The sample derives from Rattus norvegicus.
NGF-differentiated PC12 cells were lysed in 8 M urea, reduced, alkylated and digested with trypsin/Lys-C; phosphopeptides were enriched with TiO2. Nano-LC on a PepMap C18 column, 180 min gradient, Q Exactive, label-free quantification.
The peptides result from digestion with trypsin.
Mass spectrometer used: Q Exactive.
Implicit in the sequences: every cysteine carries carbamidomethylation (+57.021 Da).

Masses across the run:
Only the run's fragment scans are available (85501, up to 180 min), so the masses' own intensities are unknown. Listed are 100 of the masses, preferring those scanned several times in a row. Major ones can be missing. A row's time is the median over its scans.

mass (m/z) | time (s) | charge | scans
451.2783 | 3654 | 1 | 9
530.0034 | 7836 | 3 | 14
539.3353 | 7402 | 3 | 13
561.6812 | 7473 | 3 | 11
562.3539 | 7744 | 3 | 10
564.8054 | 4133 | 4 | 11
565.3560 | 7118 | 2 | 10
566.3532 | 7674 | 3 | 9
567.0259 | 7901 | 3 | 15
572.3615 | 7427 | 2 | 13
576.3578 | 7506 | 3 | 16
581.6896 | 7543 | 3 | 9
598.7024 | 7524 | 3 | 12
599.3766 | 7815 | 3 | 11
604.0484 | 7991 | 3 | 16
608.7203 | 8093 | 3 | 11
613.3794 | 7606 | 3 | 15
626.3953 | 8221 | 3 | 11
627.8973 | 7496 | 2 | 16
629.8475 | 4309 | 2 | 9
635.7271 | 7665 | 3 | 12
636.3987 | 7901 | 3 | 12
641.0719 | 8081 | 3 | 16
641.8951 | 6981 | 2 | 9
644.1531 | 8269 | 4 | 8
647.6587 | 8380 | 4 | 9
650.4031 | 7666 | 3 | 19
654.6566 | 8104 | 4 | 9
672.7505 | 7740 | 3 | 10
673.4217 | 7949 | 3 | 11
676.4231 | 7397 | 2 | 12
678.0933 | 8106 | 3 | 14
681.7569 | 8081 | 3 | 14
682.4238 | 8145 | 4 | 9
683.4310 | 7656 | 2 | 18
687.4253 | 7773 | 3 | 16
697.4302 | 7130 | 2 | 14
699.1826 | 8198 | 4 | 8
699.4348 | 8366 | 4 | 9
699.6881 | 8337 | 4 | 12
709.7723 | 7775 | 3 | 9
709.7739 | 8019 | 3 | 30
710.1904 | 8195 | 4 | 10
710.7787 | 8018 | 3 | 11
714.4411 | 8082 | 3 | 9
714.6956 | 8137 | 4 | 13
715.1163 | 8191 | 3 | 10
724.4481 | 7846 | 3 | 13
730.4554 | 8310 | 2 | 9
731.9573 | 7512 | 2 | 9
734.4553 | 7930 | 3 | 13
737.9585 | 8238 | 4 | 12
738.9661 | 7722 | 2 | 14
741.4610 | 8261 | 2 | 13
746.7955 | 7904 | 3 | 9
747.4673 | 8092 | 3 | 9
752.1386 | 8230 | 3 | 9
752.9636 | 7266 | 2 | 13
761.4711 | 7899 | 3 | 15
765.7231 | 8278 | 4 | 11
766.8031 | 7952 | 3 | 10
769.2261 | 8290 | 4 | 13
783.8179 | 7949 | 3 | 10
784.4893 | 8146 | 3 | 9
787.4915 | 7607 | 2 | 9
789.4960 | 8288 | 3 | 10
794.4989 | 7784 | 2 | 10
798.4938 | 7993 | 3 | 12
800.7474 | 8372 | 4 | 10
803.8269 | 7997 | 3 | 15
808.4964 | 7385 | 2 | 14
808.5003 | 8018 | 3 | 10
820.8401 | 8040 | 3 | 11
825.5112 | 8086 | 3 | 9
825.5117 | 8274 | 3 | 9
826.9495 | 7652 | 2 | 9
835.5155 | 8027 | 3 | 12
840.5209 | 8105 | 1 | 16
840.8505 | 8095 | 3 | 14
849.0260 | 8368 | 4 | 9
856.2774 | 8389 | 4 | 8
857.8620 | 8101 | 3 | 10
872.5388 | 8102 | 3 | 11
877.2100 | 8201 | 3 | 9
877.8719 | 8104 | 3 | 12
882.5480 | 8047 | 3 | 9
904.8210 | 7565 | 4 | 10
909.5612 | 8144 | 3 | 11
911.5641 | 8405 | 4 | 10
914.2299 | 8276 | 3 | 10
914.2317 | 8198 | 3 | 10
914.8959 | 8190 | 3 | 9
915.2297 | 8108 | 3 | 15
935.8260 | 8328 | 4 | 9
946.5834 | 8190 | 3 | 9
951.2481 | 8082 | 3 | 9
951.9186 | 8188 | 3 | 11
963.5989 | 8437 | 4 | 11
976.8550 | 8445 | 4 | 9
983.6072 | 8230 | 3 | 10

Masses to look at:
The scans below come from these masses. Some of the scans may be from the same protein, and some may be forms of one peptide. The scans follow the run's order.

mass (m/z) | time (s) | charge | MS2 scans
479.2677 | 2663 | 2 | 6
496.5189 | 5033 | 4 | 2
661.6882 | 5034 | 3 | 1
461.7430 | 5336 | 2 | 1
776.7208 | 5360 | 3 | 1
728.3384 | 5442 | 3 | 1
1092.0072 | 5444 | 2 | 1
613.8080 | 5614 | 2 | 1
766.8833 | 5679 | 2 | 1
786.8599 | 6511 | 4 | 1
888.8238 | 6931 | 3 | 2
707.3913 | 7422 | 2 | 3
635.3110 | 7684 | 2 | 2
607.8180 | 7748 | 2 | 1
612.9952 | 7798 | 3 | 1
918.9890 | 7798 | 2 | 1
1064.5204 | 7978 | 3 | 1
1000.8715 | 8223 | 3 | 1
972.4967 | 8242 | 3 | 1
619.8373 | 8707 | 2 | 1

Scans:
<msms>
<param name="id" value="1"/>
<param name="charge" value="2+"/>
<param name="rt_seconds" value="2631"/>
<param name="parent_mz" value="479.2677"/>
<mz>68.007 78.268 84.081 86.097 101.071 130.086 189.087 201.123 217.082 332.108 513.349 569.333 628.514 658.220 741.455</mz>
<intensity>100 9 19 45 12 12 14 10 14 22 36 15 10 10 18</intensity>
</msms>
Best match: SEDLPLRK
Est. probability: 0.90
From: Extended synaptotagmin-1 (Esyt1, Q9Z1X1)
Assigned peaks:
86.097	imm L/I
513.349	y4
332.108	b3
84.081	imm K-17
741.455	y6
217.082	b2
189.087	a2
130.086	y1-17

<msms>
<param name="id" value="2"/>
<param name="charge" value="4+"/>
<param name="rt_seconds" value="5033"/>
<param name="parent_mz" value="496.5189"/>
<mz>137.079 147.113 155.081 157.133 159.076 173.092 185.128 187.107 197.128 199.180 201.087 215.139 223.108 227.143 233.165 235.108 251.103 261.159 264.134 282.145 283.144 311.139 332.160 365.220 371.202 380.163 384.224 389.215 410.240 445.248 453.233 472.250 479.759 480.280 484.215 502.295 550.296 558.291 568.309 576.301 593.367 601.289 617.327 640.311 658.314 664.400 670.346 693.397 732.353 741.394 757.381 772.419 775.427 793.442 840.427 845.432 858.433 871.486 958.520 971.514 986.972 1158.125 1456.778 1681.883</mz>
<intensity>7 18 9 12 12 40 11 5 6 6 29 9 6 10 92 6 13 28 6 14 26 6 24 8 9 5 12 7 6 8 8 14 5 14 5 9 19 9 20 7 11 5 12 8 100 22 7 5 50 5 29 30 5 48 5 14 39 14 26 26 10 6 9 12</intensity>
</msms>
Best match: GTKPPSPYAILTVGETSHK
Est. probability: 0.99
From: Extended synaptotagmin-1 (Esyt1, Q9Z1X1)
Assigned peaks:
658.314	y6
858.433	y8
757.381	y7
971.514	y9
332.160	int PYA
568.309	b6
550.296	b6-18
147.113	y1
282.145	int PPS
472.250	y4
159.076	b2
384.224	b4
1681.883	b17-18
371.202	y3
640.311	y6-18
264.134	int PPS-18
410.240	int KPPS
601.289	y5
840.427	y8-18
Further peaks fit a co-eluting peptide: AEEALSFVK, charge 2, m/z 497.27; its peaks: b2 201.087, y4 480.280, y5 593.367, y6 664.400, y7 793.442

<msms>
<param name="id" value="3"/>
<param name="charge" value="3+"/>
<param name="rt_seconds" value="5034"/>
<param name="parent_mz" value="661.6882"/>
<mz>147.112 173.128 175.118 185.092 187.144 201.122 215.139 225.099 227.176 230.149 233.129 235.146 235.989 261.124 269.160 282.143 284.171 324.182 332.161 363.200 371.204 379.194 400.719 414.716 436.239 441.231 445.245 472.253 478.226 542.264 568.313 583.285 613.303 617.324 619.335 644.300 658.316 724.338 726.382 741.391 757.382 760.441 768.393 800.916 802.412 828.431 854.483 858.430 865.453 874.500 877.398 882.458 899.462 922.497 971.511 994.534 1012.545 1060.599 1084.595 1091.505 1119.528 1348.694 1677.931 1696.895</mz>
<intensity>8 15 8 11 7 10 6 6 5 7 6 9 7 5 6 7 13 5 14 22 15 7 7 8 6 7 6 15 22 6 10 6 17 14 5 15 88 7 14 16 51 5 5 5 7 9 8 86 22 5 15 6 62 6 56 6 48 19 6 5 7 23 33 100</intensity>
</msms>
Same neutral mass as scan 2, at another charge and at about the same time. Recurring here: scan 2's b6, y1, y3, y4, y6, y7, y8 and y9.
Best match: GTKPPSPYAILTVGETSHK
Est. probability: 0.99
From: Extended synaptotagmin-1 (Esyt1, Q9Z1X1)
Assigned peaks:
1696.895	y16
658.316	y6
858.430	y8
899.462	b9
971.511	y9
757.382	y7
1012.545	b10
173.128	int TV-28
371.204	y3
472.253	y4
332.161	int PYA
284.171	y2
185.092	int PS
201.122	int TV
568.313	b6
828.431	b8
147.112	y1
414.716	b8^2+
230.149	int TK
379.194	y7^2+
187.144	int LT-28
441.231	b9-18^2+
282.143	int PPS
583.285	y5-18
994.534	b10-18
225.099	int SH
445.245	int PYAI
542.264	int PPSPY
269.160	b3-18
1084.595	y10
233.129	int PY-28
215.139	int LT
261.124	int PY
227.176	int IL
324.182	b7-18^2+

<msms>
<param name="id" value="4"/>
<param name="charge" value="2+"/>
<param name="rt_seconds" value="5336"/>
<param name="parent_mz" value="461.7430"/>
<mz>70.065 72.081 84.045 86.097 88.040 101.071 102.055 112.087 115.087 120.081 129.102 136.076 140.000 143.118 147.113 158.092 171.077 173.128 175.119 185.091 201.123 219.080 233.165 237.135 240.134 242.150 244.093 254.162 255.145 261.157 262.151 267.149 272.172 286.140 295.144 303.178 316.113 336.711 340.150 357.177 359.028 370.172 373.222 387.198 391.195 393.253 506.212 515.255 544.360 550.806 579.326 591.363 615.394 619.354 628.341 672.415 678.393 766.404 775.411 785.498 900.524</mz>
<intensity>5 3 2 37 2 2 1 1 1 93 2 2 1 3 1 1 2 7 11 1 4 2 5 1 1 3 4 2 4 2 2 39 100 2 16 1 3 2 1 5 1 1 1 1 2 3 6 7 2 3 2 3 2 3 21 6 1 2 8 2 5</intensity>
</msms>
Best match: FFLQDPR
Est. probability: 0.99
From: Extended synaptotagmin-1 (Esyt1, Q9Z1X1)
Assigned peaks:
272.172	y2
120.081	imm F
267.149	a2
86.097	imm L/I
628.341	y5
295.144	b2
175.119	y1
775.411	y6
515.255	y4
357.177	int LQD
70.065	imm P
244.093	int QD
255.145	y2-17
242.150	int LQ
84.045	imm Q-17
88.040	imm D
254.162	y2-18
101.071	imm Q
112.087	imm R-17
387.198	y3
370.172	y3-17
158.092	y1-17

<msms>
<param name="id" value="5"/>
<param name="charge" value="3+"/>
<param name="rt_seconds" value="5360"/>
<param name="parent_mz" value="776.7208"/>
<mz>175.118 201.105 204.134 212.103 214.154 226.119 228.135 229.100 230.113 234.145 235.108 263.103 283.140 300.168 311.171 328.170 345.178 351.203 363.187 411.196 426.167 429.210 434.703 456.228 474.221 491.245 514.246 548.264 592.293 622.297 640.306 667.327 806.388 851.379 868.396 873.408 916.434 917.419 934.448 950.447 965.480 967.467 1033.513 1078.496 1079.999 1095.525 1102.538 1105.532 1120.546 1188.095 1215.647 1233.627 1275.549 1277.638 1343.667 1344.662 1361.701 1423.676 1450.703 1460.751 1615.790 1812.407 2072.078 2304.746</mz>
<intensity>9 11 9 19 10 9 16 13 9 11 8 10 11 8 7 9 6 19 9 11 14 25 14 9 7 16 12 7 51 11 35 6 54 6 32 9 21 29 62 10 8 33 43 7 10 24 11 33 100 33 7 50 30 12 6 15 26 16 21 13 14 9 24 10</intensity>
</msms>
Best match: GNKEPNPMVQLSVQDVTQESK
Est. probability: 0.99
From: Extended synaptotagmin-1 (Esyt1, Q9Z1X1)
Assigned peaks:
1120.546	y10
934.448	y8
806.388	y7
592.293	y5
1233.627	y11
1033.513	y9
640.306	b6
967.467	b9
868.396	b8
917.419	y8-17
1361.701	y12
429.210	b4
1095.525	b10
916.434	y8-18
212.103	int PN
228.135	int VQ
491.245	y4
1344.662	y12-17
434.703	b8^2+
1460.751	y13
229.100	int PM
1277.638	b12-18
283.140	b3-17
411.196	b4-18
622.297	b6-18
1102.538	y10-18
201.105	int PM-28
234.145	y2
950.447	b9-17
328.170	int PMV
456.228	int PMVQ
230.113	int TQ
363.187	y3
300.168	b3
1078.496	b10-17
548.264	b10^2+
474.221	y4-17
851.379	b8-17
1343.667	y12-18
345.178	y3-18
667.327	int PNPMVQ

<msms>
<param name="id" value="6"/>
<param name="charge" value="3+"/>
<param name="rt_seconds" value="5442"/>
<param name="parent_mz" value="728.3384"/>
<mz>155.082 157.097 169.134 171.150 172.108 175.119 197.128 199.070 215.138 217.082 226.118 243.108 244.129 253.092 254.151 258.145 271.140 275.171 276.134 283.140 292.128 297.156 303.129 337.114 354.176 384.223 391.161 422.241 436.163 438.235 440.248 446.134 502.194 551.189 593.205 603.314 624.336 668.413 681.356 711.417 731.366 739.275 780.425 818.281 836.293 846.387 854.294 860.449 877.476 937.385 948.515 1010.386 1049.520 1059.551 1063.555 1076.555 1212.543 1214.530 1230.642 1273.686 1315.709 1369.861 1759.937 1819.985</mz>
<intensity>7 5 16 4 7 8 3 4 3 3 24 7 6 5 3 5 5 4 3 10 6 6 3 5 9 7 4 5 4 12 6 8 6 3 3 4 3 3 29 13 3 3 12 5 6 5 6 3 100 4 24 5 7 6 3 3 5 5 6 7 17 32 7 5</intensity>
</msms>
Best match: ESSCFQDVGPQAPVGSVYQK
Est. probability: 0.99
From: Drebrin-like protein (Dbnl, Q9JHL4)
Assigned peaks:
877.476	y8
681.356	y6
226.118	int PQ
948.515	y9
169.134	int PV-28
780.425	y7
438.235	y3
283.140	int GPQ
354.176	int GPQA
446.134	b4-18
155.082	int GP
854.294	b7
836.293	b7-18
440.248	int PVGSV
244.129	int VGS
1230.642	y12
297.156	int PQA
292.128	int YQ
1059.551	y10-17
258.145	y2-17
1010.386	b9
157.097	int VG
391.161	int FQD
603.314	int PVGSVY
275.171	y2
436.163	int CFQ
199.070	b2-18
624.336	y5
254.151	int VGP
197.128	int PV
217.082	b2
551.189	int CFQD
276.134	int FQ
593.205	b5-18
739.275	b6

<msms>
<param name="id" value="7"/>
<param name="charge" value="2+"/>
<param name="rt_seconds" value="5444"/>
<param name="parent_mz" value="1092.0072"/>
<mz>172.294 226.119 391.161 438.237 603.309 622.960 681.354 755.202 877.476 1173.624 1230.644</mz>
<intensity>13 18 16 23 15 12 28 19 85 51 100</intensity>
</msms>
Same neutral mass as scan 6, at another charge and at about the same time. The peaks in common include scan 6's y3, y6, y8 and y12.
Best match: ESSCFQDVGPQAPVGSVYQK
Est. probability: 0.90
From: Drebrin-like protein (Dbnl, Q9JHL4)
Assigned peaks:
1230.644	y12
877.476	y8
1173.624	y11
681.354	y6
438.237	y3
226.119	int PQ
391.161	int FQD
603.309	int PVGSVY

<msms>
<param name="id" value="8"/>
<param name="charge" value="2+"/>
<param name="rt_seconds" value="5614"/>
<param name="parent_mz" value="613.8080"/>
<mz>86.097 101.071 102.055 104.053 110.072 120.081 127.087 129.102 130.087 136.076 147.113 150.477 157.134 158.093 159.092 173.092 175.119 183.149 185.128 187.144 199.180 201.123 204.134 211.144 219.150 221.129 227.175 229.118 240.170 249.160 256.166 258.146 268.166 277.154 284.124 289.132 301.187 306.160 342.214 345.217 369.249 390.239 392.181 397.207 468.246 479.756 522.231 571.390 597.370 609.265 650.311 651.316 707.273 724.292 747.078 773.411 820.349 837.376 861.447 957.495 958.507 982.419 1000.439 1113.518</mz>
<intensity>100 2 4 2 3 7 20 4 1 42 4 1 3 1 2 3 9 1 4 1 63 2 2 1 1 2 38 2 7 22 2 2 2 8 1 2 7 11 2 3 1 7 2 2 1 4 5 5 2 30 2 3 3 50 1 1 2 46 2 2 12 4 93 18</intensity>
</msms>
Best match: ILYLDSSEMR
Est. probability: 0.99
From: Extended synaptotagmin-1 (Esyt1, Q9Z1X1)
Assigned peaks:
86.097	imm L/I
1000.439	y8
199.180	a2
724.292	y6
837.376	y7
136.076	imm Y
227.175	b2
609.265	y5
249.160	int LY-28
1113.518	y9
306.160	y2
175.119	y1
277.154	int LY
390.239	b3
522.231	y4
102.055	imm E
201.123	int LD-28
289.132	y2-17
229.118	int LD
392.181	int YLD
104.053	imm M
820.349	y7-17
158.093	y1-17

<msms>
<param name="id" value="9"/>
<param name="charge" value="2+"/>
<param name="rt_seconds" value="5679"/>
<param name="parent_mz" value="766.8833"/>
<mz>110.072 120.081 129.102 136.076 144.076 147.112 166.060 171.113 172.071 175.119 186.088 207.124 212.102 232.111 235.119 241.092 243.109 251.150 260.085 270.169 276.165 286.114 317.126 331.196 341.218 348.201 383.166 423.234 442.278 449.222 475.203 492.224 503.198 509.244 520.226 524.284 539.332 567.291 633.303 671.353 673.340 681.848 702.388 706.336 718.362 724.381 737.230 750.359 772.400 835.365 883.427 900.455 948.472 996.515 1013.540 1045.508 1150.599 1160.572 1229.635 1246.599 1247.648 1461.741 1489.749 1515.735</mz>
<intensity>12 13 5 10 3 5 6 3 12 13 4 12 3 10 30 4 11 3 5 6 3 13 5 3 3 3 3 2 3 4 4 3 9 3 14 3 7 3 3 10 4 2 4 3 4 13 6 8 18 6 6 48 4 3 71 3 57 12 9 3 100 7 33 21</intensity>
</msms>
Best match: [Carbamyl]-GANPHLQTFTFTR
Est. probability: 0.90
From: Extended synaptotagmin-1 (Esyt1, Q9Z1X1)
Assigned peaks:
1247.648	y10
1013.540	y8
1150.599	y9
900.455	y7
235.119	int PH
772.400	y6
520.226	b5
724.381	int PHLQTF
175.119	y1
286.114	b3
120.081	imm F
110.072	imm H
172.071	b2
207.124	int PH-28
671.353	y5
503.198	b5-17
1229.635	y10-18
883.427	y7-17
186.088	int AN
251.150	int HL
633.303	b6
348.201	int PHL
524.284	y4
996.515	y8-17
144.076	a2
567.291	y9-17^2+
212.102	int NP
383.166	b4
276.165	y2
423.234	y3

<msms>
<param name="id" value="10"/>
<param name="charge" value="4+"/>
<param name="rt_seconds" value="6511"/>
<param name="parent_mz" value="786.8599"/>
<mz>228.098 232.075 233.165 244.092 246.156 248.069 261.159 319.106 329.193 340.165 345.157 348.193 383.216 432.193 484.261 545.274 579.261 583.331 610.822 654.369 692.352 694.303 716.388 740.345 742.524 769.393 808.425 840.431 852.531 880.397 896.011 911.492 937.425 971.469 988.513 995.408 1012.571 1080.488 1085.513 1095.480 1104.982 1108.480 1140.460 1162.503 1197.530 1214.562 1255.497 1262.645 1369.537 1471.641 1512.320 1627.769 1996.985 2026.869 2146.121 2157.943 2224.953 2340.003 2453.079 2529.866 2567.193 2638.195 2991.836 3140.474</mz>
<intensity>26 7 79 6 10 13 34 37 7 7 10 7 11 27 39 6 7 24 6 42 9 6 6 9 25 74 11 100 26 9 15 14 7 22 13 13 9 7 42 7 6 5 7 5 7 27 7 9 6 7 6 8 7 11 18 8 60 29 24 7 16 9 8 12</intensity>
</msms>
Best match: FLSCALIDPTHEGTAEGMENMADAVTHAR
Est. probability: 0.99
From: Golgi brefeldin A resistant guanine nucleotide exchange factor 1 (Gbf1, F1M8X9)
Assigned peaks:
840.431	y8
233.165	a2
769.393	y7
2224.953	y21
654.369	y6
1085.513	y10
484.261	y4
319.106	int SCA
261.159	b2
2340.003	y22
432.193	int LSCA
1214.562	y11
583.331	y5
2453.079	y23
971.469	y9
248.069	int SC
383.216	y3
2026.869	y19
345.157	int CAL
246.156	y2
692.352	b6
1197.530	y11-17
232.075	int CA
348.193	b3
579.261	b5
244.092	int EN

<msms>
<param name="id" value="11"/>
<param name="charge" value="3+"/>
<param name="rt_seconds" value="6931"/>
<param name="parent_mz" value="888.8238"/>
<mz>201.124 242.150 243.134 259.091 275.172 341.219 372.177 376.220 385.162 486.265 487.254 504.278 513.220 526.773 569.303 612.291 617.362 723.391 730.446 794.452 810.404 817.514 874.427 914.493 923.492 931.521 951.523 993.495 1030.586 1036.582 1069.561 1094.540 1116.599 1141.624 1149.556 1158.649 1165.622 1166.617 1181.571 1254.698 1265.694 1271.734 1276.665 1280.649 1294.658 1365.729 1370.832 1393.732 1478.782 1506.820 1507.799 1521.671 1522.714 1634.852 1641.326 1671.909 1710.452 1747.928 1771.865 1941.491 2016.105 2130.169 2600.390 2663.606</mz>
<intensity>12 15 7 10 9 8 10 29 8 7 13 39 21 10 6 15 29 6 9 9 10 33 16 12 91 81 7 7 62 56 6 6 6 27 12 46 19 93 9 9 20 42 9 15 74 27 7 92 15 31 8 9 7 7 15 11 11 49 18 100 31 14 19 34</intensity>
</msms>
Best match: LSPRPTAAELEEVLQVNSLIQTQK
Est. probability: 0.99
From: Extended synaptotagmin-1 (Esyt1, Q9Z1X1)
Assigned peaks:
1393.732	b13
923.492	b9
931.521	y8
1294.658	b12
1030.586	y9
1036.582	b10
1158.649	y10
1271.734	y11
504.278	y4
1506.820	b14
376.220	y3
617.362	y5
1141.624	y10-17
1365.729	a13
1165.622	b11
242.150	int LQ
487.254	y4-17
914.493	y8-17
201.124	b2
259.091	int EE
372.177	int ELE
275.172	y2
794.452	b8
730.446	y6
1254.698	y11-17
1276.665	b12-18
341.219	int VLQ
243.134	int EL
486.265	y4-18

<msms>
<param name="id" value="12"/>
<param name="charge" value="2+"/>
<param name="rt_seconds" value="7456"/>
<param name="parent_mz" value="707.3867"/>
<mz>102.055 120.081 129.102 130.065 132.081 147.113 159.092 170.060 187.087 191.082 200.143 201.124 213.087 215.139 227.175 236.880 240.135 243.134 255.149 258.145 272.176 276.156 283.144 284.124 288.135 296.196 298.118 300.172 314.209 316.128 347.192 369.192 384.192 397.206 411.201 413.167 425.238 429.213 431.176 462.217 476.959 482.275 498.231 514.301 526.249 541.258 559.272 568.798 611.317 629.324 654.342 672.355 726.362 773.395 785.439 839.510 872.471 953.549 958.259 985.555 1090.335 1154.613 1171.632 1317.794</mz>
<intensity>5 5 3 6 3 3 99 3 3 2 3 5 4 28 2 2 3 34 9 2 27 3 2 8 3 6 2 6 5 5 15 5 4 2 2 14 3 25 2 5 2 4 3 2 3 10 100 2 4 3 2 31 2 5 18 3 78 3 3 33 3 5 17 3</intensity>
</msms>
Best match: LEWLSLLPDAEK
Est. probability: 0.99
From: Extended synaptotagmin-1 (Esyt1, Q9Z1X1)
Assigned peaks:
559.272	y5
159.092	imm W
872.471	y8
243.134	b2
985.555	y9
672.355	y6
215.139	a2
272.176	int WL-28
429.213	b3
785.439	y7
1171.632	y10
347.192	y3
413.167	int PDAE
541.258	y5-18
284.124	int PDA
300.172	int WL
296.196	int LSL-18
102.055	imm E
462.217	y4
1154.613	y10-17
201.124	int LS
314.209	int LSL
316.128	int EW
213.087	int PD
611.317	b5-18
147.113	y1
129.102	y1-18
276.156	y2
288.135	int EW-28
629.324	b5
298.118	int EW-18
258.145	y2-18
654.342	y6-18
397.206	int LPDA
227.175	int LL
411.201	b3-18

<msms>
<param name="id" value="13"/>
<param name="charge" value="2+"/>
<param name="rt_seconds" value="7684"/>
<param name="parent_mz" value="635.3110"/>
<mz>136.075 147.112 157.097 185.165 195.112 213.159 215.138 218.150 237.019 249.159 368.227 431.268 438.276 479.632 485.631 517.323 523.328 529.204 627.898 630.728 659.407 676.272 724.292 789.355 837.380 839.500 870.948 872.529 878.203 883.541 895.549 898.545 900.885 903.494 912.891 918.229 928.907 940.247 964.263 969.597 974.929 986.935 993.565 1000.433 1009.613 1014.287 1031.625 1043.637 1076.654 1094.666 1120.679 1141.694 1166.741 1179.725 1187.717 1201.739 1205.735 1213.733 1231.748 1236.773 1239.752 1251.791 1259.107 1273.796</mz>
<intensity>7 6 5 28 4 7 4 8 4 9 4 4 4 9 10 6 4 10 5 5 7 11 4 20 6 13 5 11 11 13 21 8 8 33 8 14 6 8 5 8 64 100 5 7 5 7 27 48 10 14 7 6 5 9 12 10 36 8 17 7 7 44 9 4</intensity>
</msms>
Best match: [Carbamyl]-ILYLDSSEMR
Est. probability: 0.40
From: Extended synaptotagmin-1 (Esyt1, Q9Z1X1), if the peptide is right
Assigned peaks:
136.075	imm Y
1000.433	y8
837.380	y7
157.097	b1
724.292	y6

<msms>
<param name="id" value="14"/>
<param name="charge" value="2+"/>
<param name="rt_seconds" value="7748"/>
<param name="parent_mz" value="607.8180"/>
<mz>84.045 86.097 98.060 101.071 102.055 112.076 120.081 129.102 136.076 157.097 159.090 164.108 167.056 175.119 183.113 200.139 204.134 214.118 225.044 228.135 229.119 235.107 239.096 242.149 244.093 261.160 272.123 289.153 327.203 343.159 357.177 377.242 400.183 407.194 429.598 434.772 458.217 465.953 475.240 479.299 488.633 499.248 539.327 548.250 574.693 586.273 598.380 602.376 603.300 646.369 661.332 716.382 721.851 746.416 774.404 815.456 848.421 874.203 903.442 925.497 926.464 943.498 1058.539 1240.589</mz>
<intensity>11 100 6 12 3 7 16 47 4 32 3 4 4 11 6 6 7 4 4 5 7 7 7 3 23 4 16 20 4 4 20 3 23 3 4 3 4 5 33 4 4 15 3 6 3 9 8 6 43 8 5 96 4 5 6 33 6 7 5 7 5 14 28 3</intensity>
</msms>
Best match: [Carbamyl]-LDQVLQWNR
Est. probability: 0.90
From: Extended synaptotagmin-1 (Esyt1, Q9Z1X1)
Assigned peaks:
86.097	imm L/I
716.382	y5
129.102	a1
603.300	y4
815.456	y6
475.240	y3
157.097	b1
1058.539	y8
400.183	b3
244.093	int DQ
272.123	b2
499.248	b4
943.498	y7
101.071	imm Q
175.119	y1
84.045	imm Q-17
586.273	y4-17
200.139	int QV-28
926.464	b7
228.135	int QV
458.217	y3-17
343.159	int DQV
159.090	imm W
242.149	int LQ

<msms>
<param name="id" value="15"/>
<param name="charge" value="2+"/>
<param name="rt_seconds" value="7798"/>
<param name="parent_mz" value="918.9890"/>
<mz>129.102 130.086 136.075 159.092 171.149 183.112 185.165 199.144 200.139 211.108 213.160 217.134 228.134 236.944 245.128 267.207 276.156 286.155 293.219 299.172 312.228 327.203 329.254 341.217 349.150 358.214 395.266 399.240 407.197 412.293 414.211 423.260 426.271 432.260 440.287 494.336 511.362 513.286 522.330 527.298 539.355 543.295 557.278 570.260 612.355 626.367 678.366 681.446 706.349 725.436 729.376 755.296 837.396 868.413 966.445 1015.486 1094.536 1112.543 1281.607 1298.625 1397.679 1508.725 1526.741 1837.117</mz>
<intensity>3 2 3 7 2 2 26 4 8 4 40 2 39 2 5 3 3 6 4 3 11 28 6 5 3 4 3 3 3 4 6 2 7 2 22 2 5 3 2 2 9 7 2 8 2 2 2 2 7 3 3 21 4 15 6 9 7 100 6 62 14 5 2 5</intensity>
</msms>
Best match: IVVQVWPFLGQYMEK
Est. probability: 0.99
From: Extended synaptotagmin-1 (Esyt1, Q9Z1X1)
Assigned peaks:
1112.543	y9
1298.625	y10
213.160	b2
228.134	int VQ
327.203	int VVQ
185.165	a2
440.287	b4
1397.679	y11
312.228	b3
1015.486	y8
539.355	b5
200.139	int VQ-28
570.260	y4
159.092	imm W
426.271	int VVQV
1094.536	y9-18
543.295	int PFLGQ
1281.607	y10-17
286.155	int VW
414.211	int QVW
245.128	int PF
511.362	a5
1508.725	y12-17
358.214	int PFL
412.293	a4
199.144	int VV
349.150	int GQY
407.197	y3
725.436	b6
136.075	imm Y
129.102	y1-18
513.286	int VQVW
299.172	int LGQ
276.156	y2
217.134	int PF-28
423.260	b4-17
522.330	b5-17
171.149	int VV-28
130.086	y1-17

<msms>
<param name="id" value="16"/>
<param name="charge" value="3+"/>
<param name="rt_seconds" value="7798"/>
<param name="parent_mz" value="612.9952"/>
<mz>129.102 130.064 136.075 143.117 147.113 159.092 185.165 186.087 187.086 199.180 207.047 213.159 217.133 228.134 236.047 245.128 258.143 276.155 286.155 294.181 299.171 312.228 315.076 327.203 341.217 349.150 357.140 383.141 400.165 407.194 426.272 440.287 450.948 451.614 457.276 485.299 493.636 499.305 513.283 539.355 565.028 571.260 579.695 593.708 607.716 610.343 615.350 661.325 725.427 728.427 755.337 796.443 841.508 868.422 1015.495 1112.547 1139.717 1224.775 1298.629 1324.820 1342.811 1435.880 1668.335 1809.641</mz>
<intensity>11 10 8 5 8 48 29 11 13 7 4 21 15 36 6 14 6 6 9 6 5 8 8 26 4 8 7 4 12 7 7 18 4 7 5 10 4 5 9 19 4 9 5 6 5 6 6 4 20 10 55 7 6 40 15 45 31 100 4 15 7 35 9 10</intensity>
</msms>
The same neutral mass as scan 15, at another charge and at about the same time. The peaks in common include scan 15's b4, b5, b6, y2, y3, y8, y9 and y10.
Best match: IVVQVWPFLGQYMEK
Est. probability: 0.99
From: Extended synaptotagmin-1 (Esyt1, Q9Z1X1)
Assigned peaks:
755.337	y6
159.092	imm W
1112.547	y9
868.422	y7
185.165	a2
327.203	int VVQ
213.159	b2
725.427	b6
539.355	b5
440.287	b4
1015.495	y8
129.102	y1-18
513.283	int VQVW
349.150	int GQY
136.075	imm Y
147.113	y1
312.228	b3
426.272	int VVQV
407.194	y3
276.155	y2
258.143	y2-18
299.171	int LGQ
1298.629	y10

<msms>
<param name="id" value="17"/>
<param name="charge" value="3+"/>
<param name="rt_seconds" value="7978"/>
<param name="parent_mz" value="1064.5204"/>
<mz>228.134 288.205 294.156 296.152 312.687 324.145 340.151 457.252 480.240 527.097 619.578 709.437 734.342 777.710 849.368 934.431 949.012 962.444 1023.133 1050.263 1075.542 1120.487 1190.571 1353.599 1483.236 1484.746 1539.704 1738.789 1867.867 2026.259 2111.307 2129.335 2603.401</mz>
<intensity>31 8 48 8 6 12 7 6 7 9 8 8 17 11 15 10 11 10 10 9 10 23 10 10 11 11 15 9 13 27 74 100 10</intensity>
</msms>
Best match: VQLDLAEIDLSQGAAQWYDLIDDRDKGGS
Est. probability: 0.90
From: Extended synaptotagmin-1 (Esyt1, Q9Z1X1)
Assigned peaks:
228.134	b2
734.342	y7
849.368	y8
1539.704	y13
1075.542	y10
962.444	y9
1190.571	y11
1738.789	y15
457.252	int RDKG

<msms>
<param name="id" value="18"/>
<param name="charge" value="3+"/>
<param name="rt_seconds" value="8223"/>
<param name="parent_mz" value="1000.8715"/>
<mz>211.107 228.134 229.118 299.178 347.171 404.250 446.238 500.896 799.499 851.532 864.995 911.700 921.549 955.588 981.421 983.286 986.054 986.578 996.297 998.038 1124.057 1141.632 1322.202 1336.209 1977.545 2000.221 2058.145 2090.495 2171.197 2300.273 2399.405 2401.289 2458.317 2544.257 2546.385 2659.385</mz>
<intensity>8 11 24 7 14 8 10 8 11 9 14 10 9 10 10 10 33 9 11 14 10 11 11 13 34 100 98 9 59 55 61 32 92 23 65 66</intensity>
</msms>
Best match: EVLNSGTELSEIEPNVFLRPFLEVIR
Est. probability: 0.90
From: Golgi brefeldin A resistant guanine nucleotide exchange factor 1 (Gbf1, F1M8X9)
Assigned peaks:
2058.145	y17
2458.317	y21
2659.385	y23
2171.197	y18
2300.273	y19
986.054	y16^2+
2401.289	y20
229.118	b2
864.995	y14^2+
1141.632	y19-18^2+
228.134	int LN
921.549	y15^2+
211.107	b2-18

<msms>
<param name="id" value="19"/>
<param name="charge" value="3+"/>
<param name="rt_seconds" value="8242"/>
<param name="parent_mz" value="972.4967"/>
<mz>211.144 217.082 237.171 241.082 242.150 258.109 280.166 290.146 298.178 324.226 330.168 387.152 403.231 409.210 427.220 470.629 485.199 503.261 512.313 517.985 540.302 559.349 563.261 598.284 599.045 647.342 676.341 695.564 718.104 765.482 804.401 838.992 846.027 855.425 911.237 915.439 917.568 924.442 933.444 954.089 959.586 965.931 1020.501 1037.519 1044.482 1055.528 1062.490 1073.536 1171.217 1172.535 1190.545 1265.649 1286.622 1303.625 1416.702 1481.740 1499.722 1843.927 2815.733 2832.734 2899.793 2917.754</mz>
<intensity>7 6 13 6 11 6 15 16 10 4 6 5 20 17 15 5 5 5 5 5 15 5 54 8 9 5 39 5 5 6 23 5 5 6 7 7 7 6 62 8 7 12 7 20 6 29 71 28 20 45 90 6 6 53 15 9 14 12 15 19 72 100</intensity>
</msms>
Best match: GEGTGTLGSISLPLSELLQEEQLCLDR
Est. probability: 0.90
From: Extended synaptotagmin-1 (Esyt1, Q9Z1X1)
Assigned peaks:
1190.545	y9
1062.490	y8
933.444	y7
563.261	y4
1303.625	y10
1172.535	y9-18
676.341	y5
1055.528	b12-18
1073.536	b12
804.401	y6
403.231	y3
290.146	y2
1416.702	y11
427.220	int PLSE
280.166	int SLP-18
540.302	int PLSEL
242.150	int LQ
298.178	int SLP
1481.740	b16-18
598.284	b7-18
211.144	int LP
915.439	y7-18
217.082	int SE
855.425	b10-18
330.168	y5-17^2+
1286.622	y10-17
1044.482	y8-18
258.109	int QE
387.152	int QEE
485.199	b6-18
324.226	int LPL

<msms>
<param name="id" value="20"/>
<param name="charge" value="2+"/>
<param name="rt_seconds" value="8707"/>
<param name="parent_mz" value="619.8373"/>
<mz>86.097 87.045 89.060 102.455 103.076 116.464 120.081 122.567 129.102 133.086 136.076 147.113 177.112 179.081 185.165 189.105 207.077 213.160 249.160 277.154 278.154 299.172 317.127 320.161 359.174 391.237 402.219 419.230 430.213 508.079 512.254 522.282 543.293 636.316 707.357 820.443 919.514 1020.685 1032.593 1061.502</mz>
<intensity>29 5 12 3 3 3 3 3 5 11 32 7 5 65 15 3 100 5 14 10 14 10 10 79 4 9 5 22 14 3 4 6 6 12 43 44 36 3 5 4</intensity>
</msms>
Best match: [Carbamyl]-YLVLANMLMK
Est. probability: 0.90
From: COP9 signalosome complex subunit 2 (Cops2, P61203)
Assigned peaks:
207.077	b1
320.161	b2
179.081	a1
820.443	y7
707.357	y6
919.514	y8
136.076	imm Y
86.097	imm L/I
419.230	b3
185.165	int LV-28
430.213	int LANM
278.154	y2
636.316	y5
317.127	int ANM
299.172	int LAN
391.237	y3
147.113	y1
522.282	y4
213.160	int LV
1032.593	y9
129.102	y1-18
359.174	int NML

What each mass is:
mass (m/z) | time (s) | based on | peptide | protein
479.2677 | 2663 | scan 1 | SEDLPLRK | Esyt1
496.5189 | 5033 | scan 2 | GTKPPSPYAILTVGETSHK | Esyt1
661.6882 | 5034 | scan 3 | GTKPPSPYAILTVGETSHK | Esyt1
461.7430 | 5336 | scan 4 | FFLQDPR | Esyt1
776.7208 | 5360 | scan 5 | GNKEPNPMVQLSVQDVTQESK | Esyt1
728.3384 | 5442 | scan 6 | ESSCFQDVGPQAPVGSVYQK | Dbnl
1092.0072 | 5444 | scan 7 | ESSCFQDVGPQAPVGSVYQK | Dbnl
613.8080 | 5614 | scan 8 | ILYLDSSEMR | Esyt1
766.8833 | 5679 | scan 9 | [Carbamyl]-GANPHLQTFTFTR | Esyt1
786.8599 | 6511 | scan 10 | FLSCALIDPTHEGTAEGMENMADAVTHAR | Gbf1
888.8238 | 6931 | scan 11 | LSPRPTAAELEEVLQVNSLIQTQK | Esyt1
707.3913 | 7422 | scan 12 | LEWLSLLPDAEK | Esyt1
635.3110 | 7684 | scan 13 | [Carbamyl]-ILYLDSSEMR (only a guess) | Esyt1, if the peptide is right
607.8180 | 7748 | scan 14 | [Carbamyl]-LDQVLQWNR | Esyt1
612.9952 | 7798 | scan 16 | IVVQVWPFLGQYMEK | Esyt1
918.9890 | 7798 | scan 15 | IVVQVWPFLGQYMEK | Esyt1
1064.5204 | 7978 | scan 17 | VQLDLAEIDLSQGAAQWYDLIDDRDKGGS | Esyt1
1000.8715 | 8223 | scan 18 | EVLNSGTELSEIEPNVFLRPFLEVIR | Gbf1
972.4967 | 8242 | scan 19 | GEGTGTLGSISLPLSELLQEEQLCLDR | Esyt1
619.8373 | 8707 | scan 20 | [Carbamyl]-YLVLANMLMK | Cops2

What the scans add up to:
- Scans 1, 2, 3, 4, 5, 8, 9, 11, 12, 14, 15, 16, 17 and 19: 12 peptides of Extended synaptotagmin-1 (Esyt1, Q9Z1X1). These scans cover residues 137-151, 163-175, 438-458, 487-507, 523-529, 587-596, 757-780, 796-822, 856-882 and 1060-1088 of its 1088 residues. Scan 13 may belong here too.
- Scans 10 and 18: 2 peptides of Golgi brefeldin A resistant guanine nucleotide exchange factor 1 (Gbf1, F1M8X9). These scans cover residues 48-73 and 92-120 of its 1862 residues.